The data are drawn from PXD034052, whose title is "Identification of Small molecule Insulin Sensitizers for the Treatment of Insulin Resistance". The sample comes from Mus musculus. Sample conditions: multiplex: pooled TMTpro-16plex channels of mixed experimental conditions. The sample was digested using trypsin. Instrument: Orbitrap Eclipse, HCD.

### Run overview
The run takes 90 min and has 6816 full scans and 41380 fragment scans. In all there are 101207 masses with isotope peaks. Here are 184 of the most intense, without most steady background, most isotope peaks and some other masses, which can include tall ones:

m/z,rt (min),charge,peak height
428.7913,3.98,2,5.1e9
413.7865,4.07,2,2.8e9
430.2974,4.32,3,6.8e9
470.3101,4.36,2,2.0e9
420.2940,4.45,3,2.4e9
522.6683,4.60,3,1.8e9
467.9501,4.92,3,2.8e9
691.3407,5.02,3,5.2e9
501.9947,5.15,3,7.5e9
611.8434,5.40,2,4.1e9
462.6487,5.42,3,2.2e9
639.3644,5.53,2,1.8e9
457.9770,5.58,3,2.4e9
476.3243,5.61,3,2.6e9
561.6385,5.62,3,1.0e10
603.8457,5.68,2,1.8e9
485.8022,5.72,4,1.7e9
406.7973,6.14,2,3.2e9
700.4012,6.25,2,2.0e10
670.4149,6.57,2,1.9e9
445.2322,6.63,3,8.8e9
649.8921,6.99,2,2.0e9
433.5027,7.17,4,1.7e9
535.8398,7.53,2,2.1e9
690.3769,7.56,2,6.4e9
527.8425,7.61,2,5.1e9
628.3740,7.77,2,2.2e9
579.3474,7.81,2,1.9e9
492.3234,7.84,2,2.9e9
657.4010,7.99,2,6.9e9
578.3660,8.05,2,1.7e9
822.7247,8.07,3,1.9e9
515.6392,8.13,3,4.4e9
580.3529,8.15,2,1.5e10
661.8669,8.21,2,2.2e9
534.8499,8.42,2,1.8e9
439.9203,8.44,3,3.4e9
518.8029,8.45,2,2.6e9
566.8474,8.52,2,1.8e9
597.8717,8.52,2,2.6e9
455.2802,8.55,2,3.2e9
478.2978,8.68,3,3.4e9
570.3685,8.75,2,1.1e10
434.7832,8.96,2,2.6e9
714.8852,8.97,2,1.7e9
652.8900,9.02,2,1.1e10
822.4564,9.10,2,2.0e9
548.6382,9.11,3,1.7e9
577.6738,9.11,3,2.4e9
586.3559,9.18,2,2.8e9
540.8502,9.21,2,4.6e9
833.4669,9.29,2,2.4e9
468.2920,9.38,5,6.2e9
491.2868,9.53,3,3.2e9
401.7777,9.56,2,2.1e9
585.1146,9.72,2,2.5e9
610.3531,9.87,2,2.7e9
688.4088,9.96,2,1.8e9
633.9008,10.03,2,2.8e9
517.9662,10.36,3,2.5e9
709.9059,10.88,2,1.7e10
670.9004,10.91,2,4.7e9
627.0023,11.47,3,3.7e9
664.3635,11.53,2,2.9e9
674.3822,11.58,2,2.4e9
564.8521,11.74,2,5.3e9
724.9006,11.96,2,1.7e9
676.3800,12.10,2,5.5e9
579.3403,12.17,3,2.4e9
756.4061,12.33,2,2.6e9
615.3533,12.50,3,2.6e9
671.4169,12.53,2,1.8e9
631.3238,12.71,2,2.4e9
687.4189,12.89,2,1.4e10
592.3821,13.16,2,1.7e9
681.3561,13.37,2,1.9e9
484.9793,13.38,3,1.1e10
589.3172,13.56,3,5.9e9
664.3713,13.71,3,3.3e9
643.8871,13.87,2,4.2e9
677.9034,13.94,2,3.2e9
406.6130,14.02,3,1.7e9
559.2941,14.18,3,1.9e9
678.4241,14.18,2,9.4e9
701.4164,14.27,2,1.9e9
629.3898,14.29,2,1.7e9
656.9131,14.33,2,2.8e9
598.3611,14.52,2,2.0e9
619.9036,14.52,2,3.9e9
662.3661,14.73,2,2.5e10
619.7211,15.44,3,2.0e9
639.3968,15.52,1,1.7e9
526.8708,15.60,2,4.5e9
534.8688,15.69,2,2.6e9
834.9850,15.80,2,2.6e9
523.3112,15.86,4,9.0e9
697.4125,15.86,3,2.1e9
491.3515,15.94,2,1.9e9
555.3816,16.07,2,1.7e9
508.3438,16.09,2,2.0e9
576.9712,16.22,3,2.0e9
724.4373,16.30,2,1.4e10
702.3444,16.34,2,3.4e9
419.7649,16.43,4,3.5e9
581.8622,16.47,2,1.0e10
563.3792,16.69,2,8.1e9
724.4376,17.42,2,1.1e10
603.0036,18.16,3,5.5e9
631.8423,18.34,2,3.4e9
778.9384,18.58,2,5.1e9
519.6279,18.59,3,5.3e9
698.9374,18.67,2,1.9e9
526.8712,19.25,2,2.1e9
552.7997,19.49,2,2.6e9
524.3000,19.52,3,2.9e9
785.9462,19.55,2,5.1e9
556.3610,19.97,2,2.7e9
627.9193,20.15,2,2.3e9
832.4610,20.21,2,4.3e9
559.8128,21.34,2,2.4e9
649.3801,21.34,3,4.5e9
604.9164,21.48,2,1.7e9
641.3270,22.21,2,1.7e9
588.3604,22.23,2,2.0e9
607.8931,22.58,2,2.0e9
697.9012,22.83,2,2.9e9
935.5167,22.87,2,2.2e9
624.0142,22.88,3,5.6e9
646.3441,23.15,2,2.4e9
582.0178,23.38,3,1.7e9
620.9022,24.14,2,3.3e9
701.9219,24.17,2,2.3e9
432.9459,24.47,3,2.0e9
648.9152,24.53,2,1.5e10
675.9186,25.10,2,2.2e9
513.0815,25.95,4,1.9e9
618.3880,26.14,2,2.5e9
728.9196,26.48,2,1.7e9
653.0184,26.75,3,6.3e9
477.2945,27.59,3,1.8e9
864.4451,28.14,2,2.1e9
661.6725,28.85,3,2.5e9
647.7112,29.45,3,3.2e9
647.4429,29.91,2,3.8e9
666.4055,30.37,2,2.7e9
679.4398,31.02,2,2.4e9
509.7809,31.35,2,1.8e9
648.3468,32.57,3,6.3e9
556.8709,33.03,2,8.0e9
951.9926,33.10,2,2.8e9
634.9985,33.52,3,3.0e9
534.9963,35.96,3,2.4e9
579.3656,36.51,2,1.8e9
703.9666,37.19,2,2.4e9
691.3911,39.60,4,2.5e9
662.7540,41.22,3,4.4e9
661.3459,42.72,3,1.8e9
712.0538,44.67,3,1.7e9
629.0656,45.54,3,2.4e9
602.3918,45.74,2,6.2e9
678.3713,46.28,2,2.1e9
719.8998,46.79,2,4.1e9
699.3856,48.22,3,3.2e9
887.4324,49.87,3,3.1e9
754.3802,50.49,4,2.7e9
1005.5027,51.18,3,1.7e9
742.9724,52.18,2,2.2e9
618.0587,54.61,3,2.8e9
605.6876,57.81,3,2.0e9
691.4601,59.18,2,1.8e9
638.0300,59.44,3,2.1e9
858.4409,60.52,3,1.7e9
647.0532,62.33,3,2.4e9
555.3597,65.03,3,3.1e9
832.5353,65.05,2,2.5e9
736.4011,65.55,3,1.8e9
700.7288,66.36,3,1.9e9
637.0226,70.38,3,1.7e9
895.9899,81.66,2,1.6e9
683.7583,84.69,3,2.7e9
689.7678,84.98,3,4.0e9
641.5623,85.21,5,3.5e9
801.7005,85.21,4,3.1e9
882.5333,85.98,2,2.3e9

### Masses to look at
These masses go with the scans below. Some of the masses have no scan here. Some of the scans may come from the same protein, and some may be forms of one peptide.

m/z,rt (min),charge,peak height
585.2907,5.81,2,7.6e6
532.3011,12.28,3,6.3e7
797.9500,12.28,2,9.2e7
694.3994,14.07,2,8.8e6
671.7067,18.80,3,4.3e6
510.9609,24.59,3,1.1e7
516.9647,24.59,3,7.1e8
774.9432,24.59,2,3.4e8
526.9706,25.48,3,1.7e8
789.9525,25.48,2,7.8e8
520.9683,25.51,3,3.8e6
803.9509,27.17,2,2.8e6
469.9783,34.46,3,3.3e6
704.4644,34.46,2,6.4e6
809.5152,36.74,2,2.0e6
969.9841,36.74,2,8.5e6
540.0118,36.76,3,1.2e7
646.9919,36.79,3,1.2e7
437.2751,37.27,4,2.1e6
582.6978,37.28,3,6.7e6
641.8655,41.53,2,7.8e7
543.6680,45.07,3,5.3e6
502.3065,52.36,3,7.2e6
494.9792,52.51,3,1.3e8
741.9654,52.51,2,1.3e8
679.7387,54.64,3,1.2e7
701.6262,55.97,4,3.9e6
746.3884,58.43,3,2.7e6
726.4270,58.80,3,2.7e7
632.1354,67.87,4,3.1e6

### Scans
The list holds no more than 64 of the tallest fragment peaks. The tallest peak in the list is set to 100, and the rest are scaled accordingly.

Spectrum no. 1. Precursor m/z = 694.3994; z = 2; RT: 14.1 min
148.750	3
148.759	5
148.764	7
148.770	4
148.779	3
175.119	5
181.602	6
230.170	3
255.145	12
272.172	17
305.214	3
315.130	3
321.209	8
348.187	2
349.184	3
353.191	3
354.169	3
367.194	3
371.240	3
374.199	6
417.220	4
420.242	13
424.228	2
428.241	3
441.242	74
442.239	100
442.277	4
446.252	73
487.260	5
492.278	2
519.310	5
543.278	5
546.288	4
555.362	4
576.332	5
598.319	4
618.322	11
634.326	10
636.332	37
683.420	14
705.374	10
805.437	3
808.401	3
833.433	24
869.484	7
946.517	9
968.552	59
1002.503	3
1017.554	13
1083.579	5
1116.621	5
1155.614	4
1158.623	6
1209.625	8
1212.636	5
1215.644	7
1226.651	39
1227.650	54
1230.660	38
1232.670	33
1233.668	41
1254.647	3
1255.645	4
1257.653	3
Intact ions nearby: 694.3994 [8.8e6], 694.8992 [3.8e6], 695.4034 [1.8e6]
Peak labels:
175.12 y1
255.15 y2-NH3
272.17 y2
305.21 tag ion
315.13 int GEQ
371.24 y3
420.24 b1
442.28 y4
519.31 b2
555.36 y5
576.33 b3
683.42 y6
705.37 b4
805.44 a5
833.43 b5
869.48 y8
946.52 b6
968.55 y9
1017.55 b7
1116.62 b8
Putative peptide: (+304.21)-DVGEQIAVPR
Estimated confidence: 0.99
Other contenders: none in contention

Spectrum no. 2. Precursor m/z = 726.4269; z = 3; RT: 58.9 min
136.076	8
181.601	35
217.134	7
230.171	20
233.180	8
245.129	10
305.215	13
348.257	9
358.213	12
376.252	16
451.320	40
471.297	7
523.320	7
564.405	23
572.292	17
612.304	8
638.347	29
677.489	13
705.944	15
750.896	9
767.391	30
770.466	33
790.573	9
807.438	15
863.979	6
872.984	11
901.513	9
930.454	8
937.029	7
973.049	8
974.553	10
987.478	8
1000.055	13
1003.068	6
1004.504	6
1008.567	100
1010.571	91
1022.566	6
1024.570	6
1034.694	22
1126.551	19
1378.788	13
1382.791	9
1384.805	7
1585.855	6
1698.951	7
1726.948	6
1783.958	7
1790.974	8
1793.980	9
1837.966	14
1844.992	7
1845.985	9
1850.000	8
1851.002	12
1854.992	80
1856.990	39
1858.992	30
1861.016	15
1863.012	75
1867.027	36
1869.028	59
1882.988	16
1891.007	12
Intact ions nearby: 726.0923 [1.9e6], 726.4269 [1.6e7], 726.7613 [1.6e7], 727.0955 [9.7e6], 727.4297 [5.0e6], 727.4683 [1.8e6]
Peak labels:
136.08 imm. Y
305.22 tag ion
348.26 a1
358.21 int PFL
376.25 b1
451.32 y1
471.30 int PFLI
523.32 b2
564.41 y2
572.29 b7++
612.30 b8-NH3++
638.35 b3
677.49 y3
705.94 y9++
750.90 b10++
767.39 b4
770.47 y10++
790.57 y4
807.44 b11++
863.98 b12++
901.51 y12++
930.45 b5
987.48 b6
1034.69 y6
1126.55 b7-NH3
1698.95 a12
1726.95 b12
Putative peptide: (+304.21)-AFDEYGRPFLIIK(+304.21)
Estimated confidence: 0.99
Other contenders: none in contention

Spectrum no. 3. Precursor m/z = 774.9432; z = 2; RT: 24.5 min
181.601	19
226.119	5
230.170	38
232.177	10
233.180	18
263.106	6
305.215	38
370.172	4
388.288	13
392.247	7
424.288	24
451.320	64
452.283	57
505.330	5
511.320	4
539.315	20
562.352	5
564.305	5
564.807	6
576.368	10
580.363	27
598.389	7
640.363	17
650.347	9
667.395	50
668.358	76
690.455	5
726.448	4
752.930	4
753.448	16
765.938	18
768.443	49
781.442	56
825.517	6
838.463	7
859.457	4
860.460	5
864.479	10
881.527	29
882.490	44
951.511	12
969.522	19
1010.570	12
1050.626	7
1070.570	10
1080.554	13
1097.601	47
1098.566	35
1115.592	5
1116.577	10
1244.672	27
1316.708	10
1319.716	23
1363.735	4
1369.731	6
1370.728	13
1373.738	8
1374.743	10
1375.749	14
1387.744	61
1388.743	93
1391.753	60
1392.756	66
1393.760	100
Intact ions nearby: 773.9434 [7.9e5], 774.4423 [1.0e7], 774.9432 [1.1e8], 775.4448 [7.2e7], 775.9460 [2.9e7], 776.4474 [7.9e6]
Peak labels:
305.22 tag ion
424.29 a1
451.32 y1
452.28 b1
511.32 a2
539.32 b2
562.35 y2-H2O
580.36 y2
640.36 a3
650.35 b3-H2O
667.40 y3
668.36 b3
753.45 a4
765.94 parent-H2O++
768.44 y4
781.44 b4
864.48 b5-H2O
881.53 y5
882.49 b5
951.51 b6-H2O
969.52 b6
1010.57 y6
1070.57 a7
1080.55 b7-H2O
1097.60 y7
1098.57 b7
Putative peptide: (+304.21)-FSELTSEK(+304.21)
Estimated confidence: 0.99
Other contenders: none in contention

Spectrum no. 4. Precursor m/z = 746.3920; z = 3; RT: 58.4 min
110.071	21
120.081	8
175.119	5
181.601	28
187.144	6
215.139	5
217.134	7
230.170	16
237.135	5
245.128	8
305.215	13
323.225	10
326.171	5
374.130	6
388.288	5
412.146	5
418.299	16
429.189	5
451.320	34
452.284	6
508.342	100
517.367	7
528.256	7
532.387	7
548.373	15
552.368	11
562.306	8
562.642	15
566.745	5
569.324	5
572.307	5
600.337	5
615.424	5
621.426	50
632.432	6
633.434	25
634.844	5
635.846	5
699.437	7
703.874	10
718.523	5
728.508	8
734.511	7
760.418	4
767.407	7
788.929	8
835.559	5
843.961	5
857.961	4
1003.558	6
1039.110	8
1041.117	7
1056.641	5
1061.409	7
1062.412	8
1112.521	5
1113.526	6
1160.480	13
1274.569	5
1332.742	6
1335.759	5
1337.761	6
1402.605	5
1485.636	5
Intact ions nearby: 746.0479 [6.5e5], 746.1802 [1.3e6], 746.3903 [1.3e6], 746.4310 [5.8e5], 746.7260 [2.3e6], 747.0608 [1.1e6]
Peak labels:
110.07 imm. H
305.22 tag ion
374.13 b4
429.19 int YQH
451.32 y1
508.34 y2
528.26 int YQHV
621.43 y3
734.51 y4
835.56 y5
1061.41 b9
1062.41 b9 iso1
1160.48 b10
1402.61 b12
1485.64 b13-H2O
Putative peptide: GSNDMQYQHVIETLIGK(+304.21)
Estimated confidence: 0.99
Other contenders: none in contention

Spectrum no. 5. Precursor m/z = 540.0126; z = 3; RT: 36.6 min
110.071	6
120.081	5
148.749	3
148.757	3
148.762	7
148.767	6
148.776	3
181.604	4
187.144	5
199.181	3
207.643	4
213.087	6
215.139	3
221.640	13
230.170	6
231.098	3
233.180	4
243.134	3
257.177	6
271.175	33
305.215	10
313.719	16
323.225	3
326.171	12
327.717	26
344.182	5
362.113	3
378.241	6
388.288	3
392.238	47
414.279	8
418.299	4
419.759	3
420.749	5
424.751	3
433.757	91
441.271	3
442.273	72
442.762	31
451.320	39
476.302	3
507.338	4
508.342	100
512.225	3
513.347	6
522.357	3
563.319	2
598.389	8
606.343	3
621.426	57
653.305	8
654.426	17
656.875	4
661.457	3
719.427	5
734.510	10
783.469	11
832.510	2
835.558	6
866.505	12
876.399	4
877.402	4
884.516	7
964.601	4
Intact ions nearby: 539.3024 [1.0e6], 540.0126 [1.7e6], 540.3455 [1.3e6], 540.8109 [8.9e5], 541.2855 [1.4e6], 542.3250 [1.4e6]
Compared with scan 4, this peptide measures about 619.14 Da lighter. Shared peaks include scan 4's y1, y2, y3, y4 and y5. Moved by the same mass: scan 4's b9 to 442.27 (b1 here), b12 to 783.47 (b4 here).
Peak labels:
110.07 imm. H
187.14 int TL-CO
213.09 int ET-H2O
215.14 int TL
221.64 b1++
231.10 int ET
243.13 int IE
271.18 b2++
305.22 tag ion
326.17 int IET-H2O
327.72 b3++
344.18 int IET
392.24 b4++
414.28 a1
433.76 b5-H2O++
442.27 b1
442.76 b5++
451.32 y1
508.34 y2
513.35 a2
621.43 y3
654.43 b3
734.51 y4
783.47 b4
835.56 y5
866.51 b5-H2O
884.52 b5
964.60 y6
Putative peptide: (+304.21)-HVIETLIGK(+304.21)
Estimated confidence: 0.99
Other contenders: none in contention

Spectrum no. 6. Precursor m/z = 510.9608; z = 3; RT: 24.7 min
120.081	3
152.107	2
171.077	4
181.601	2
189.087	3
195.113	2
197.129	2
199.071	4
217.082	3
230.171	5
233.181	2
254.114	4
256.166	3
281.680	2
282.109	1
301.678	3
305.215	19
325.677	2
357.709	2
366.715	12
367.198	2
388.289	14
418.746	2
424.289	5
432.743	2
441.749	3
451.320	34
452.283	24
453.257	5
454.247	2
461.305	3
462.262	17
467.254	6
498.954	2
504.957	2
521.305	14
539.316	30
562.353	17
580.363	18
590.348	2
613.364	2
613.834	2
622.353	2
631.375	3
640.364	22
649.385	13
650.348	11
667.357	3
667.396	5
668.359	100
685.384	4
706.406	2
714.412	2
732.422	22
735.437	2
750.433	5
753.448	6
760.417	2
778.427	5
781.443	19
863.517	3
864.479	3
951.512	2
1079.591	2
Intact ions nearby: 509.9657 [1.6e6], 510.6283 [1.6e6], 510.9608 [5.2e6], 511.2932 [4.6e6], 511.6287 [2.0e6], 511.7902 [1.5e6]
Against scan 3, this peptide measures about 18.01 Da lighter. The peaks in common include that scan's b1, b2, b3, b4, y1 and y2. Moved by the same mass: scan 3's b6 to 951.51, y3 to 649.39, y4 to 750.43, y5 to 863.52, y7 to 1079.59.
Peak labels:
120.08 imm. F
171.08 int TS(-18.01)
189.09 int SE-CO
199.07 int S(-18.01)E
217.08 int SE
281.68 y2-H2O++
305.22 tag ion
366.72 y4-H2O++
424.29 a1
451.32 y1
452.28 b1
504.96 parent-H2O+++
521.31 b2-H2O
539.32 b2
562.35 y2-H2O
580.36 y2
631.38 y3-H2O
640.36 a3
649.39 y3
650.35 b3-H2O
668.36 b3
732.42 y4-H2O
750.43 y4
753.45 a4
781.44 b4
863.52 y5
864.48 b5-H2O
951.51 b6
1079.59 y7
Putative peptide: (+304.21)-FSELTS(-18.01)EK(+304.21)
Estimated confidence: 0.55
Other contenders: (+304.21)-FSELT(-18.01)SEK(+304.21) (0.30); (+304.21)-FSELTSE(-18.01)K(+304.21) (0.05)
The peaks do not settle the modification site.

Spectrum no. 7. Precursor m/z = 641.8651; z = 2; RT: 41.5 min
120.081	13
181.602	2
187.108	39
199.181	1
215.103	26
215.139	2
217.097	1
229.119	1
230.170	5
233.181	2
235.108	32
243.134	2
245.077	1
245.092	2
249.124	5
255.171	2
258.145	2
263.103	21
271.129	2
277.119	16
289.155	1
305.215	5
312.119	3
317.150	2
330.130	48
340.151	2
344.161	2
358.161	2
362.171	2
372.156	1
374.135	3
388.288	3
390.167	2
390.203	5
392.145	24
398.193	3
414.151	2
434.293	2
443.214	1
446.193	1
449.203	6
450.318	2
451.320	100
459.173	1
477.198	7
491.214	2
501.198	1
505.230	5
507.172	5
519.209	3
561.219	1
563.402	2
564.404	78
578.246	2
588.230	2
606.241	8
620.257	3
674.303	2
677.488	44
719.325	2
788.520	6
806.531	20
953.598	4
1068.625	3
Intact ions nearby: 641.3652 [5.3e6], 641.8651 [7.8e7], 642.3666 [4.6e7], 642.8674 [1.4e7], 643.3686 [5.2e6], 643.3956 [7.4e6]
Peak labels:
120.08 imm. F
187.11 a2
215.10 b2
215.14 int EL-CO
235.11 int DF-CO
243.13 int EL
249.12 int FE-CO
263.10 int DF
277.12 int FE
305.22 tag ion
312.12 b3-H2O
330.13 b3
362.17 int VDF
374.14 int DFE-H2O
390.20 int FEL
392.15 int DFE
434.29 y1-NH3
449.20 a4
451.32 y1
477.20 b4
491.21 int VDFE
505.23 int DFEL
564.40 y2
578.25 a5
588.23 b5-H2O
606.24 b5
677.49 y3
719.33 b6
788.52 y4-H2O
806.53 y4
953.60 y5
1068.63 y6
Putative peptide: DVDFELIK(+304.21)
Estimated confidence: 0.99
Other contenders: none in contention

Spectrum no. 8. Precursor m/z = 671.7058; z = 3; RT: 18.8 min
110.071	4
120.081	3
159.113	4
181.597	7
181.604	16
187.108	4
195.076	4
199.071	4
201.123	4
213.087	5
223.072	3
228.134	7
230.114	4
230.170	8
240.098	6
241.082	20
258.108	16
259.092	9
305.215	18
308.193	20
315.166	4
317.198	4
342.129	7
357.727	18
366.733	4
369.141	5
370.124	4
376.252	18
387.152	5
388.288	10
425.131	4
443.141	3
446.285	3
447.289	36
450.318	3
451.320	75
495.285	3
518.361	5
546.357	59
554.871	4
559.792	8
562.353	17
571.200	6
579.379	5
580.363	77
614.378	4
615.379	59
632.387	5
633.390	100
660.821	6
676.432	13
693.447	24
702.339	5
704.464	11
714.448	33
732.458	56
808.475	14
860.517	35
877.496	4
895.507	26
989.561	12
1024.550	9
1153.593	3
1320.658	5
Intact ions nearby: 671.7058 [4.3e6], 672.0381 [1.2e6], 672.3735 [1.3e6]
Peak labels:
159.11 int VS-CO
187.11 int VS
228.13 int VQ
230.11 int QE-CO
240.10 int QE-H2O
241.08 int EE-H2O
258.11 int QE
259.09 int EE
305.22 tag ion
315.17 int SVQ
369.14 int QEE-H2O
376.25 b1
387.15 int QEE
447.29 b2
451.32 y1
518.36 a3
546.36 b3
562.35 y2-H2O
580.36 y2
615.38 b4-H2O
633.39 b4
693.45 y3
704.46 a5
714.45 b5-H2O
732.46 b5
808.48 y4
860.52 b6
877.50 y5-H2O
895.51 y5
989.56 b7
1024.55 y6
1153.59 y7
1320.66 b10
Putative peptide: (+304.21)-AAVSVQEESDLEK(+304.21)
Estimated confidence: 0.99
Other contenders: none in contention

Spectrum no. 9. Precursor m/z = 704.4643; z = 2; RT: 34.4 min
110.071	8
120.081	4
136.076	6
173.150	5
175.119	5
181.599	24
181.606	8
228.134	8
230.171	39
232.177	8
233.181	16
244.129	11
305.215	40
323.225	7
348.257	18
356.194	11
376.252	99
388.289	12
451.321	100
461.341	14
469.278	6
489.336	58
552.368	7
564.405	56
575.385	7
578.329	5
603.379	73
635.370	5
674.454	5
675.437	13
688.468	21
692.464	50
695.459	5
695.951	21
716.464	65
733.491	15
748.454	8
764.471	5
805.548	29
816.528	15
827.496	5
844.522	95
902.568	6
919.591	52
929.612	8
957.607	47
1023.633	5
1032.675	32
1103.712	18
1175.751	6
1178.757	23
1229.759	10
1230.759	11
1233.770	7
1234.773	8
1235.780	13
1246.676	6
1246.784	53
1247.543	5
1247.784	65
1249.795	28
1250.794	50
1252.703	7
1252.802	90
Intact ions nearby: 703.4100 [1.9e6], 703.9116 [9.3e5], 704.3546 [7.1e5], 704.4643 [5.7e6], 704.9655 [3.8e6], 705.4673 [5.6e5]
Peak labels:
228.13 int IN
305.22 tag ion
348.26 a1
356.19 int NLQ
376.25 b1
451.32 y1
461.34 a2
469.28 int INLQ
489.34 b2
564.41 y2
575.39 a3
603.38 b3
674.45 y3-H2O
675.44 y3-NH3
688.47 a4
692.46 y3
695.46 parent-H2O++
695.95 parent-NH3++
716.46 b4
805.55 y4
816.53 a5
827.50 b5-NH3
844.52 b5
902.57 y5-NH3
919.59 y5
929.61 a6
957.61 b6
1032.68 y6
Putative peptide: (+304.21)-AINLQIK(+304.21)
Estimated confidence: 0.99
Other contenders: none in contention

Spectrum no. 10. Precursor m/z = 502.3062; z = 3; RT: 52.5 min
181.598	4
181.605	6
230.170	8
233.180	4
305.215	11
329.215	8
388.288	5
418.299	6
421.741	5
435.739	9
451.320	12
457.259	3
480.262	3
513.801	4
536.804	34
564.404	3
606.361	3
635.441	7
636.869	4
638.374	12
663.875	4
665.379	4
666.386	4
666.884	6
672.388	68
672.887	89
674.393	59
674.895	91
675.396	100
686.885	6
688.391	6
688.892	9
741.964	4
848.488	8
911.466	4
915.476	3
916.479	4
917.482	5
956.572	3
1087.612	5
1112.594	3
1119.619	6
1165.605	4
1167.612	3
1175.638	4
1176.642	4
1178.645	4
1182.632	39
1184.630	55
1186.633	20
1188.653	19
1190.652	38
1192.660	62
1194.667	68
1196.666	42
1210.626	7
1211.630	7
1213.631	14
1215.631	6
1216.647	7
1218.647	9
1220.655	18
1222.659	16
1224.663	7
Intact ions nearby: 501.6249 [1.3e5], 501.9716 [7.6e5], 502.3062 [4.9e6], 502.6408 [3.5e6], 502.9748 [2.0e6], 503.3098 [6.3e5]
Peak labels:
305.22 tag ion
418.30 b1
451.32 y1
564.40 y2
606.36 b3
635.44 y3
956.57 y6
1087.61 y7
Putative peptide: (+304.21)-LMGLEALK(+304.21) + a sodium ion in place of a proton (+21.982 Da) (site open)
Estimated confidence: 0.40
Other contenders: none in contention

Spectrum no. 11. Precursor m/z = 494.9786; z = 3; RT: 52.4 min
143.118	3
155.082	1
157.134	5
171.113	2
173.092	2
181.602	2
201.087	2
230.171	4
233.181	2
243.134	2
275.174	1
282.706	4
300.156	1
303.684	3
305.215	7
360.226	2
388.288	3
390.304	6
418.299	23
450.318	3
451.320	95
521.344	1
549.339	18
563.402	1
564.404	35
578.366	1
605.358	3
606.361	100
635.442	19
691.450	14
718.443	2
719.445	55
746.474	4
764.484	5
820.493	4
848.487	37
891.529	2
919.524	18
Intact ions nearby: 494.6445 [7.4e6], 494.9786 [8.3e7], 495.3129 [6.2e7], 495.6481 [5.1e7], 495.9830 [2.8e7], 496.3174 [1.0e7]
Peak labels:
143.12 int GL-CO
171.11 int GL
173.09 int EA-CO
201.09 int EA
243.13 int LE
282.71 y2++
300.16 int GLE
305.22 tag ion
390.30 a1
418.30 b1
451.32 y1
521.34 a2
549.34 b2
564.40 y2
578.37 a3
606.36 b3
635.44 y3
691.45 a4
719.45 b4
746.47 y4-H2O
764.48 y4
820.49 a5
848.49 b5
891.53 a6
919.52 b6
Putative peptide: (+304.21)-LMGLEALK(+304.21)
Estimated confidence: 0.99
Other contenders: none in contention

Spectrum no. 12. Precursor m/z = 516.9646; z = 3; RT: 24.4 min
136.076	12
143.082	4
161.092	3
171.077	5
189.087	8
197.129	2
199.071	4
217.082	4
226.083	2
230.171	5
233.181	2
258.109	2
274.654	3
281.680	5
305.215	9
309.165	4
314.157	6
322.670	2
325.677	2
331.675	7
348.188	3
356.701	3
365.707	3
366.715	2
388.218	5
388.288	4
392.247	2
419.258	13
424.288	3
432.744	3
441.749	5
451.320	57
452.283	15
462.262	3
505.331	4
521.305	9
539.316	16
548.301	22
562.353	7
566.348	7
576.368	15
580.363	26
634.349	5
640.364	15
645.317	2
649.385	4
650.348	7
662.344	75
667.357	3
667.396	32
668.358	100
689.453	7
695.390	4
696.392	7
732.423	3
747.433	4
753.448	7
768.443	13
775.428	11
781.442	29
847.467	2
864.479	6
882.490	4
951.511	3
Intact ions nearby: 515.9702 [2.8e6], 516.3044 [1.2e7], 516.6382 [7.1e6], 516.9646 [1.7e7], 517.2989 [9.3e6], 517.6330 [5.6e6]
Same neutral mass as scan 3, at another charge and at about the same time. The peaks in common include scan 3's b2, b3, b4, b5, y1, y2, y3 and y4.
Peak labels:
161.09 int TS-CO
171.08 int TS-H2O
189.09 int TS
199.07 int SE-H2O
217.08 int SE
281.68 y2-H2O++
305.22 tag ion
424.29 a1
451.32 y1
452.28 b1
521.31 b2-H2O
539.32 b2
562.35 y2-H2O
580.36 y2
640.36 a3
649.39 y3-H2O
650.35 b3-H2O
667.40 y3
668.36 b3
753.45 a4
768.44 y4
781.44 b4
864.48 b5-H2O
882.49 b5
951.51 b6-H2O
Putative peptide: (+304.21)-FSELTSEK(+304.21)
Estimated confidence: 0.99
Other contenders: none in contention

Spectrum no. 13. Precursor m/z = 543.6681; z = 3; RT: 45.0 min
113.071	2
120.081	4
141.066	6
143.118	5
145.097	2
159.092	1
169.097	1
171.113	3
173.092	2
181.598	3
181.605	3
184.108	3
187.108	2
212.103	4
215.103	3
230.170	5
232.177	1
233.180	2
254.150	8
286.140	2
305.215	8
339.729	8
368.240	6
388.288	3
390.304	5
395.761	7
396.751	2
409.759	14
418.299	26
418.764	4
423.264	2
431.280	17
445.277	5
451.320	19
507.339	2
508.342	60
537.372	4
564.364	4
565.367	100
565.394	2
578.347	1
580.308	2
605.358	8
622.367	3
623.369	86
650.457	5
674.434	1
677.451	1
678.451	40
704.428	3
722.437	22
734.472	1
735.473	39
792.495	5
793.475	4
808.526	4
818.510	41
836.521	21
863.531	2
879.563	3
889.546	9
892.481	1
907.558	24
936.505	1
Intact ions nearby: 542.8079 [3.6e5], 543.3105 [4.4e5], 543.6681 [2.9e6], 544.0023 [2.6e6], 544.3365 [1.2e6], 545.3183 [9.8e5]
Peak labels:
120.08 imm. F
143.12 int IG-CO
145.10 int TA-CO
171.11 int IG
173.09 int TA
187.11 int VD-CO
215.10 int VD
286.14 int AVD
305.22 tag ion
390.30 a1
418.30 b1
451.32 y1
508.34 y2
537.37 a2
565.37 b2
605.36 y3-H2O
623.37 y3
650.46 a3
678.45 b3
704.43 y4-H2O
722.44 y4
735.47 b4
793.48 y5
808.53 a5
818.51 b5-H2O
836.52 b5
879.56 a6
889.55 b6-H2O
907.56 b6
Putative peptide: (+304.21)-LFIGTAVDGK(+304.21)
Estimated confidence: 0.99
Other contenders: none in contention

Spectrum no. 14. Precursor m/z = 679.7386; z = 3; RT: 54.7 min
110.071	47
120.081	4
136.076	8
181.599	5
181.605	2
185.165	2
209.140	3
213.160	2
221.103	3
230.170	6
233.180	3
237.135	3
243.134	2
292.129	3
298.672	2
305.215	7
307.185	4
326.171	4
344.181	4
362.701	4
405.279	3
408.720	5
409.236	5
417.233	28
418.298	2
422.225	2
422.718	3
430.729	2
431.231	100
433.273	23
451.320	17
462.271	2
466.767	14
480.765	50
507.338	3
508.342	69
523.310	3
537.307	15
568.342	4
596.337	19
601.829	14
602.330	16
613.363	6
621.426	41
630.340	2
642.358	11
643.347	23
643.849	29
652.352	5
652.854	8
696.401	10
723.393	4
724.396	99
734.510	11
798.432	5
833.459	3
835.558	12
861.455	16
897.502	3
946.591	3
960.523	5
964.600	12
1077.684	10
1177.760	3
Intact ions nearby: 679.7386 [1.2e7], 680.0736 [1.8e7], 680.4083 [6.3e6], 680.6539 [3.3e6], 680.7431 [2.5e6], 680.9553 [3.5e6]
Relative to scan 4, the neutral mass is about 199.96 Da lighter. The peaks in common include scan 4's y1, y2, y3, y4 and y5. Moved by the same mass: scan 4's b9 to 861.46 (b4 here), b10 to 960.52 (b5 here).
Peak labels:
110.07 imm. H
136.08 imm. Y
185.17 int VI-CO
209.14 int HV-CO
213.16 int VI
237.14 int HV
243.13 int IE
292.13 int YQ
305.22 tag ion
326.17 int IET-H2O
344.18 int IET
405.28 a1
422.23 b4-H2O++
422.72 b4-NH3++
431.23 b4++
433.27 b1
451.32 y1
480.77 b5++
508.34 y2
537.31 b6++
568.34 a2
596.34 b2
601.83 b7++
602.33 b7++ iso1
621.43 y3
643.35 b8-H2O++
643.85 b8-H2O++ iso1
652.35 b8++
696.40 a3
724.40 b3
734.51 y4
833.46 a4
835.56 y5
861.46 b4
946.59 y6-H2O
960.52 b5
964.60 y6
1077.68 y7
Putative peptide: (+304.21)-QYQHVIETLIGK(+304.21)
Estimated confidence: 0.99
Other contenders: none in contention

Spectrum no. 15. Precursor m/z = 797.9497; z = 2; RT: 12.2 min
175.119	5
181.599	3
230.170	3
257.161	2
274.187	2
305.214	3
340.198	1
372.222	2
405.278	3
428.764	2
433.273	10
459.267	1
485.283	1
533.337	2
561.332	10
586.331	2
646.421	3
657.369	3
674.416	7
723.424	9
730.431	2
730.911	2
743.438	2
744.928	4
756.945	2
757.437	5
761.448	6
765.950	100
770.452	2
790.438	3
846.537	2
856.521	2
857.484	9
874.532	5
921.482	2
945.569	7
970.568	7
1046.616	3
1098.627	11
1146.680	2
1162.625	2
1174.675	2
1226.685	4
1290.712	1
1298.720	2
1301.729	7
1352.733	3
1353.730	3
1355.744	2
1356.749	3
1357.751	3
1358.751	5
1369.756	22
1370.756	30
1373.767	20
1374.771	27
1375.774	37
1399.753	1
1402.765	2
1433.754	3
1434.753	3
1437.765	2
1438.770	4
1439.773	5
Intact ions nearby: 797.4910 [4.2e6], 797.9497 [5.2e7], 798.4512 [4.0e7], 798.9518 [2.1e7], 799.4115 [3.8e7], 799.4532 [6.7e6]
Peak labels:
175.12 y1
257.16 y2-NH3
274.19 y2
305.21 tag ion
405.28 a1
433.27 b1
485.28 y4-CH4SO
533.34 a2
561.33 b2
586.33 y5-CH4SO
646.42 a3
657.37 y6-CH4SO
674.42 b3
743.44 b4-H2O
761.45 b4
765.95 parent-CH4SO++
770.45 y7-CH4SO
846.54 a5
856.52 b5-H2O
857.48 y8-CH4SO
874.53 b5
921.48 y8
945.57 b6
970.57 y9-CH4SO
1046.62 b7
1098.63 y10-CH4SO
1146.68 a8
1162.63 y10
1174.68 b8
1402.77 b10-H2O
Putative peptide: (+304.21)-QQISLATQM(+15.99)VR
Estimated confidence: 0.99
Other contenders: none in contention

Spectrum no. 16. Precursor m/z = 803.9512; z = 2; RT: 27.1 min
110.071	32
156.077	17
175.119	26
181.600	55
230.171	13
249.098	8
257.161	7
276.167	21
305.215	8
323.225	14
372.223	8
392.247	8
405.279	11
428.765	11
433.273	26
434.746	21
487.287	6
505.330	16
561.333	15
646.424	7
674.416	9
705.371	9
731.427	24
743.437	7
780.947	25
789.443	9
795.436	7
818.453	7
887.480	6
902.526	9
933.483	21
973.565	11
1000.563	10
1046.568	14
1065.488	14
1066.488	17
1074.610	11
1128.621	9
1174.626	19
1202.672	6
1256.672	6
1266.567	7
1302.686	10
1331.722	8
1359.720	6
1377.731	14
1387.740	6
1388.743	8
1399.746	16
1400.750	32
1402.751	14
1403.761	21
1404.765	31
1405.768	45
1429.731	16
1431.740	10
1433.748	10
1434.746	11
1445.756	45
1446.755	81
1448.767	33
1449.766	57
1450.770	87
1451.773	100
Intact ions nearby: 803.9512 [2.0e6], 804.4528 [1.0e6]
Compared with scan 15, this peptide measures about 12.00 Da heavier. The peaks in common include that scan's b1, b2, b3 and y1. Moved by the same mass: scan 15's y8 to 933.48, y10 to 1174.63.
Peak labels:
175.12 y1
257.16 y2-NH3
305.22 tag ion
405.28 a1
433.27 b1
561.33 b2
646.42 a3
674.42 b3
705.37 y6
789.44 b4
795.44 parent-NH3++
818.45 y7
902.53 b5
933.48 y8
973.57 b6
1046.57 y9
1074.61 b7
1174.63 y10
1202.67 b8
Putative peptide: (+304.21)-QQIS(+27.99)LATQMVR
Estimated confidence: 0.90
Other contenders: none in contention

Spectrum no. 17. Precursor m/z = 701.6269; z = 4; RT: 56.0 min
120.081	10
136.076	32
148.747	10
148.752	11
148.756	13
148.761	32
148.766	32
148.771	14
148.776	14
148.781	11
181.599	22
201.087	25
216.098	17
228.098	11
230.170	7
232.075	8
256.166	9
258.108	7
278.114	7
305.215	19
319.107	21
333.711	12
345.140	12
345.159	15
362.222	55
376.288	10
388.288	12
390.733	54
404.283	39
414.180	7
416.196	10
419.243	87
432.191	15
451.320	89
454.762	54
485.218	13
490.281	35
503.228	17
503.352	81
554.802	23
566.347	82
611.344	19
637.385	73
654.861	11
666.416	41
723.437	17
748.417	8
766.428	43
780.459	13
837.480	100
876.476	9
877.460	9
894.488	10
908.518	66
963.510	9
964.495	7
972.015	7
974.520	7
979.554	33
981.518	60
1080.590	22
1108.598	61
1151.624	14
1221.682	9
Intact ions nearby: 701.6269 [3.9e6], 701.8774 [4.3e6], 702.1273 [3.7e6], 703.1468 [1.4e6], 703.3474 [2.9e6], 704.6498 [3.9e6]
Peak labels:
136.08 imm. Y
201.09 int AE
216.10 int SQ
232.08 int C(+57.02)A
256.17 int ALA
258.11 int QE
278.11 int YGG
305.22 tag ion
319.11 int SC(+57.02)A
345.14 int SQE
345.16 int C(+57.02)AL
376.29 a1
404.28 b1
416.20 int C(+57.02)ALA
432.19 int ISC(+57.02)A
451.32 y1
503.35 b2
566.35 y2
637.39 y3
666.42 b3
723.44 b4
748.42 y4-H2O
766.43 y4
780.46 b5
837.48 b6
876.48 y5-H2O
877.46 y5-NH3
894.49 y5
908.52 b7
963.51 y6-H2O
964.50 y6-NH3
979.55 b8
981.52 y6
1080.59 y7
1108.60 b9
1151.62 y8
1221.68 b10
Putative peptide: (+304.21)-VVYGGGAAEISC(+57.02)ALAVSQEADK(+304.21)
Estimated confidence: 0.99
Other contenders: none in contention

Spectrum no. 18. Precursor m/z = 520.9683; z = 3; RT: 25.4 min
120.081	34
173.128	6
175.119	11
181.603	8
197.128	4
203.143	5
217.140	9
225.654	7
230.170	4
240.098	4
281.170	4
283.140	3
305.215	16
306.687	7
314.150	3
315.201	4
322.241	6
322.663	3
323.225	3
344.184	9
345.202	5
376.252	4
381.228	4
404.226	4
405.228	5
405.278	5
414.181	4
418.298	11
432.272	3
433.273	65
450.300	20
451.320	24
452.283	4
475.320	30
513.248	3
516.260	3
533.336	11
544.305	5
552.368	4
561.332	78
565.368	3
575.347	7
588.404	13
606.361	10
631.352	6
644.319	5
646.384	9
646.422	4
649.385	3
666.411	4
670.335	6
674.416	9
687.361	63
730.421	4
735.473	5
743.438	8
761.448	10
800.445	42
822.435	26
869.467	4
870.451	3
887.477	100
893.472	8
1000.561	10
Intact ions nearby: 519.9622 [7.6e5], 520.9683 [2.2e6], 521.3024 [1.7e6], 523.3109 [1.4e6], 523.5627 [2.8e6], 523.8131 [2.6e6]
Compared with scan 15, this peptide measures about 34.00 Da lighter. Shared peaks include scan 15's b1, b2, b3, b4 and y1. Moved by the same mass: scan 15's y8 to 887.48.
Peak labels:
175.12 y1
283.14 int AT(-18.01)Q
305.22 tag ion
344.18 y6++
405.23 y3
405.28 a1
414.18 int AT(-18.01)QM
433.27 b1
516.26 y4-NH3
533.34 a2
544.31 b2-NH3
561.33 b2
646.42 a3
670.34 y6-NH3
674.42 b3
687.36 y6
743.44 b4-H2O
761.45 b4
800.45 y7
869.47 y8-H2O
870.45 y8-NH3
887.48 y8
1000.56 y9
Putative peptide: (+304.21)-QQISLAT(-18.01)QMVR
Estimated confidence: 0.90
Other contenders: none in contention

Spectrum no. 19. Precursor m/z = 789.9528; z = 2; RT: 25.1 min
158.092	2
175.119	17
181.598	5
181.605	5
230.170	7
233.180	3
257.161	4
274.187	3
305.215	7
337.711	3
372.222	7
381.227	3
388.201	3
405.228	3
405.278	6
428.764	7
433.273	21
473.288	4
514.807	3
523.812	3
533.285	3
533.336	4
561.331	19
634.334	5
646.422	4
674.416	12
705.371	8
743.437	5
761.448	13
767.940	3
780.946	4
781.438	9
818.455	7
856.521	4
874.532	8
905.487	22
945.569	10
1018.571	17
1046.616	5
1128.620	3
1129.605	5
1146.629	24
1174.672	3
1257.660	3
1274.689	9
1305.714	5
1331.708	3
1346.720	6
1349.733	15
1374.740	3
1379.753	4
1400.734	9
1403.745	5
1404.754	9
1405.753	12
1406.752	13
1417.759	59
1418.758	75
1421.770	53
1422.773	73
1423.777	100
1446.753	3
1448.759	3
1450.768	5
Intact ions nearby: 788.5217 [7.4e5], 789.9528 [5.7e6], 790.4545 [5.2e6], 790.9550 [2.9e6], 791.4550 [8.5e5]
Compared with scan 15, the neutral mass is about 15.99 Da lighter. Shared peaks include that scan's b3, b4, b5, b6, b7, b8, y1 and y2. Moved by the same mass: scan 15's y8 to 905.49, y10 to 1146.63.
Peak labels:
158.09 y1-NH3
175.12 y1
257.16 y2-NH3
274.19 y2
305.22 tag ion
388.20 y3-NH3
405.23 y3
405.28 a1
433.27 b1
533.29 y4
533.34 a2
561.33 b2
634.33 y5
646.42 a3
674.42 b3
705.37 y6
743.44 b4-H2O
761.45 b4
780.95 parent-H2O++
781.44 parent-NH3++
818.46 y7
856.52 b5-H2O
874.53 b5
905.49 y8
945.57 b6
1018.57 y9
1046.62 b7
1128.62 y10-H2O
1129.61 y10-NH3
1146.63 y10
1174.67 b8
1305.71 b9
Putative peptide: (+304.21)-QQISLATQMVR
Estimated confidence: 0.99
Other contenders: none in contention

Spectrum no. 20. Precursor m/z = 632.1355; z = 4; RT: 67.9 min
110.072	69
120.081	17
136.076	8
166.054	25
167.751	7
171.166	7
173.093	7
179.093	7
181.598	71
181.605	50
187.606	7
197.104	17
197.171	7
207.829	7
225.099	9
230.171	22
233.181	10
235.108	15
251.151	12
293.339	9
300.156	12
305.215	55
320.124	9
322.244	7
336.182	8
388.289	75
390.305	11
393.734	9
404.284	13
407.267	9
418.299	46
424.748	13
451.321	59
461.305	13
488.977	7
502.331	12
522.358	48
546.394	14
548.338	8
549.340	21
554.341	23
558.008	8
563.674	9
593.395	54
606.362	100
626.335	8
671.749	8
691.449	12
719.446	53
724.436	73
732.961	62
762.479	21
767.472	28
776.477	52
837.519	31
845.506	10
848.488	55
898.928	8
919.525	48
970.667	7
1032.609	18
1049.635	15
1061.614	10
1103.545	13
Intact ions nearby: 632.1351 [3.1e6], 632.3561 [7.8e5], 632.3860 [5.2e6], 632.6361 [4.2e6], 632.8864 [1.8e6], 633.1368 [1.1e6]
Compared with scan 11, this peptide measures about 1042.60 Da heavier. The peaks in common include scan 11's b1, b2, b3, b4, b5, b6 and y1.
Peak labels:
110.07 imm. H
197.10 int SH-CO
225.10 int SH
251.15 int HI
300.16 int GLE
305.22 tag ion
390.31 a1
418.30 b1
451.32 y1
522.36 y2
546.39 int LK(+304.21)
549.34 b2
563.67 b10+++
593.40 y3
606.36 b3
691.45 a4
719.45 b4
724.44 y4
732.96 b8++
767.47 b9-H2O++
776.48 b9++
837.52 y5
848.49 b5
919.53 b6
1032.61 b7
1061.61 y7
Putative peptide: (+304.21)-LMGLEALK(+304.21)SHIMAAK(+304.21)
Estimated confidence: 0.99
Other contenders: none in contention

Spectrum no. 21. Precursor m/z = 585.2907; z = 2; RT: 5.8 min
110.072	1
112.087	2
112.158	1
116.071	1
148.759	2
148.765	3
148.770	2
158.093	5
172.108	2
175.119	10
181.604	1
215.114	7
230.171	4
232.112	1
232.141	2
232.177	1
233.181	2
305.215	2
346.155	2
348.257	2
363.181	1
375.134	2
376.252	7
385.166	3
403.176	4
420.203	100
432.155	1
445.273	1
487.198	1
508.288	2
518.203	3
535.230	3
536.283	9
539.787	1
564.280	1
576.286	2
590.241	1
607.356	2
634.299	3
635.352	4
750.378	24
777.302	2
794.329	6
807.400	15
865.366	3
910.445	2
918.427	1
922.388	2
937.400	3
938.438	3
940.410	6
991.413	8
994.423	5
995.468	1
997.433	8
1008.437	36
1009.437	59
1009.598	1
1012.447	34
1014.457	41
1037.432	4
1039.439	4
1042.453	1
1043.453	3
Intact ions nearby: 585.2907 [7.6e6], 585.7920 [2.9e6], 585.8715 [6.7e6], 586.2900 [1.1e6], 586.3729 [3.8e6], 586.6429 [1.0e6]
Peak labels:
112.09 imm. R-NH3
158.09 y1-NH3
175.12 y1
215.11 y2-NH3
232.14 y2
305.22 tag ion
346.16 y3-NH3
348.26 a1
363.18 y3
375.13 int C(+57.02)VD
376.25 b1
403.18 y4-NH3
420.20 y4
432.16 int C(+57.02)VDG
508.29 a2
518.20 y5-NH3
535.23 y5
536.28 b2
576.29 parent-H2O++
607.36 a3
634.30 y6
635.35 b3
750.38 b4
777.30 y7-NH3
794.33 y7
807.40 b5
910.45 a6
938.44 b6
995.47 b7
Putative peptide: (+304.21)-AC(+57.02)VDGMGR
Estimated confidence: 0.99
Other contenders: none in contention

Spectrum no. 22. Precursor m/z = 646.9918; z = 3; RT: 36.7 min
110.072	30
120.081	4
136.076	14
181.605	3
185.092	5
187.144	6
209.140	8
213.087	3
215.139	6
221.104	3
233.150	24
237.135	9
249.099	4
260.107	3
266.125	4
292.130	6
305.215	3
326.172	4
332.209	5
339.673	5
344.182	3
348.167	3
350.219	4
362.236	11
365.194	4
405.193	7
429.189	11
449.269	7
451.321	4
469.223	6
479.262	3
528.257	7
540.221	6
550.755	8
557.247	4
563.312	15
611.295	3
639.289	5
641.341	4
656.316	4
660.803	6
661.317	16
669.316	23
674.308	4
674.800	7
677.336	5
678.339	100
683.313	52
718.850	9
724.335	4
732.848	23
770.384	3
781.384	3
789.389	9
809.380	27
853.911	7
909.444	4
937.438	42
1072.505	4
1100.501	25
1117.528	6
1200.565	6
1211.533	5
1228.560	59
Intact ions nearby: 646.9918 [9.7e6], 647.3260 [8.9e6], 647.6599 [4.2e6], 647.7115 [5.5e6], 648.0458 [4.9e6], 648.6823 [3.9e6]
Peak labels:
110.07 imm. H
136.08 imm. Y
209.14 int HV-CO
215.14 y2-H2O
233.15 y2
237.14 int HV
260.11 int MQ
266.13 int QH
292.13 int QY
305.22 tag ion
344.18 y3-H2O
350.22 int HVI
362.24 b1
365.19 int QHV
429.19 int YQH
449.27 b2
479.26 int HVIE
528.26 int YQHV
557.25 int QYQH
563.31 b3
661.32 b4-NH3
674.31 b9-H2O++
674.80 b9-NH3++
678.34 b4
683.31 b9++
724.34 b10-NH3++
732.85 b10++
781.38 a5
789.39 b11++
809.38 b5
853.91 b12++
909.44 a6
937.44 b6
1072.51 a7
1100.50 b7
1200.57 a8
1211.53 b8-NH3
1228.56 b8
Putative peptide: (+304.21)-GSNDMQYQHVIETL
Estimated confidence: 0.99
Other contenders: none in contention

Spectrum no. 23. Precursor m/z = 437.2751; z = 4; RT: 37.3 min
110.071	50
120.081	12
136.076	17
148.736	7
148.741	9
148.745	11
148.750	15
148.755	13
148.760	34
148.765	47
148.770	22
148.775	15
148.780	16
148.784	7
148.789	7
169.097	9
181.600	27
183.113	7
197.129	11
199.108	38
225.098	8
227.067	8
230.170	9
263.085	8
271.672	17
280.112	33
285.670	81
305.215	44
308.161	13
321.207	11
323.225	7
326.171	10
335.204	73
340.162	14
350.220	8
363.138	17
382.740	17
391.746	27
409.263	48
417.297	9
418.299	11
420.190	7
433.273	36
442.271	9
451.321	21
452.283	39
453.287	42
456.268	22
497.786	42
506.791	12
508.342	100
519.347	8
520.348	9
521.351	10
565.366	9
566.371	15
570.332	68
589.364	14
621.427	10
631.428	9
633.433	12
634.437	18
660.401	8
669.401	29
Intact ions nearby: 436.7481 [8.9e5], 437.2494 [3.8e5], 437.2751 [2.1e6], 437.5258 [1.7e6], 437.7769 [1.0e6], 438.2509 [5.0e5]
Relative to scan 5, this peptide measures about 128.06 Da heavier. Shared peaks include that scan's y1, y2 and y3. Shifted by that mass, divided by the ion's charge: scan 5's b1 to 570.33 (b2 here), b1++ to 285.67 (b2++ here), b2++ to 335.20 (b3++ here), b3++ to 391.75 (b4++ here), b4++ to 456.27 (b5++ here).
Peak labels:
110.07 imm. H
285.67 b2++
305.22 tag ion
335.20 b3++
350.22 int HVI
382.74 b4-H2O++
391.75 b4++
433.27 b1
451.32 y1
456.27 b5++
497.79 b6-H2O++
506.79 b6++
508.34 y2
570.33 b2
621.43 y3
669.40 b3
Putative peptide: (+304.21)-QHVIETLIGK(+304.21)
Estimated confidence: 0.99
Other contenders: none in contention

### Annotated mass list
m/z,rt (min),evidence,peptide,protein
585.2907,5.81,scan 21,(+304.21)-AC(+57.02)VDGMGR,Dync1i2 (or a close relative)
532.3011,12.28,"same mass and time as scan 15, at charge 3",(+304.21)-QQISLATQM(+15.99)VR,Cct5
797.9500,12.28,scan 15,(+304.21)-QQISLATQM(+15.99)VR,Cct5
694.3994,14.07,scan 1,(+304.21)-DVGEQIAVPR,Dync1i2
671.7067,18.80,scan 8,(+304.21)-AAVSVQEESDLEK(+304.21),Dync1i2
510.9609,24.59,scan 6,(+304.21)-FSELTS(-18.01)EK(+304.21) (site uncertain),Cct5
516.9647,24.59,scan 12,(+304.21)-FSELTSEK(+304.21),Cct5
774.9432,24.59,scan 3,(+304.21)-FSELTSEK(+304.21),Cct5
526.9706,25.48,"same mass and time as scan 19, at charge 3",(+304.21)-QQISLATQMVR,Cct5
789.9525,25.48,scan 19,(+304.21)-QQISLATQMVR,Cct5
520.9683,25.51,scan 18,(+304.21)-QQISLAT(-18.01)QMVR,Cct5
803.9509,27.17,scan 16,(+304.21)-QQIS(+27.99)LATQMVR,Cct5
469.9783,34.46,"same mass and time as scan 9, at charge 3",(+304.21)-AINLQIK(+304.21),Plxna2
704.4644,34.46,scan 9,(+304.21)-AINLQIK(+304.21),Plxna2
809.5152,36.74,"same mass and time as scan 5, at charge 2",(+304.21)-HVIETLIGK(+304.21),Cct5
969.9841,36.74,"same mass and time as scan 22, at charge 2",(+304.21)-GSNDMQYQHVIETL,Cct5
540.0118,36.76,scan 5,(+304.21)-HVIETLIGK(+304.21),Cct5
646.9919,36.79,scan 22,(+304.21)-GSNDMQYQHVIETL,Cct5
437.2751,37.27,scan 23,(+304.21)-QHVIETLIGK(+304.21),Cct5
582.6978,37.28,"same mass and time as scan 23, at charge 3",(+304.21)-QHVIETLIGK(+304.21),Cct5
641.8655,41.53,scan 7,DVDFELIK(+304.21),Cct5
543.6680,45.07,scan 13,(+304.21)-LFIGTAVDGK(+304.21),Plxna2
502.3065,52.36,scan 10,(+304.21)-LMGLEALK(+304.21) with a sodium ion in place of a proton (+21.982 Da) (unlocalised) (only a guess),"Cct5, if the peptide is right"
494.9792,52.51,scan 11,(+304.21)-LMGLEALK(+304.21),Cct5
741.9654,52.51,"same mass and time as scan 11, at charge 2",(+304.21)-LMGLEALK(+304.21),Cct5
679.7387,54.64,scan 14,(+304.21)-QYQHVIETLIGK(+304.21),Cct5
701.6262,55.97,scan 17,(+304.21)-VVYGGGAAEISC(+57.02)ALAVSQEADK(+304.21),Cct5
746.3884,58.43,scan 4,GSNDMQYQHVIETLIGK(+304.21),Cct5
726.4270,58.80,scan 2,(+304.21)-AFDEYGRPFLIIK(+304.21),Cct5
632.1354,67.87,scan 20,(+304.21)-LMGLEALK(+304.21)SHIMAAK(+304.21),Cct5

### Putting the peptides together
- Scans 1, 8 and 21: 3 peptides of Cytoplasmic dynein 1 intermediate chain 2 (Dync1i2, O88487). These scans cover residues 43-55, 515-522 and 572-581 of its 612 residues. 1 of the peptides could also come from a close relative.
- Scans 2, 3, 4, 5, 6, 7, 11, 12, 14, 15, 16, 17, 18, 19, 20, 22 and 23: 12 peptides of T-complex protein 1 subunit epsilon (Cct5, P80316). These scans cover residues 8-20, 28-42, 203-210, 345-352, 418-439, 497-513 and 515-525 of its 541 residues. Scan 10 may belong here too.
- Scans 9 and 13: 2 peptides of Plexin-A2 (Plxna2, P70207). These scans cover residues 182-191 and 362-368 of its 1894 residues.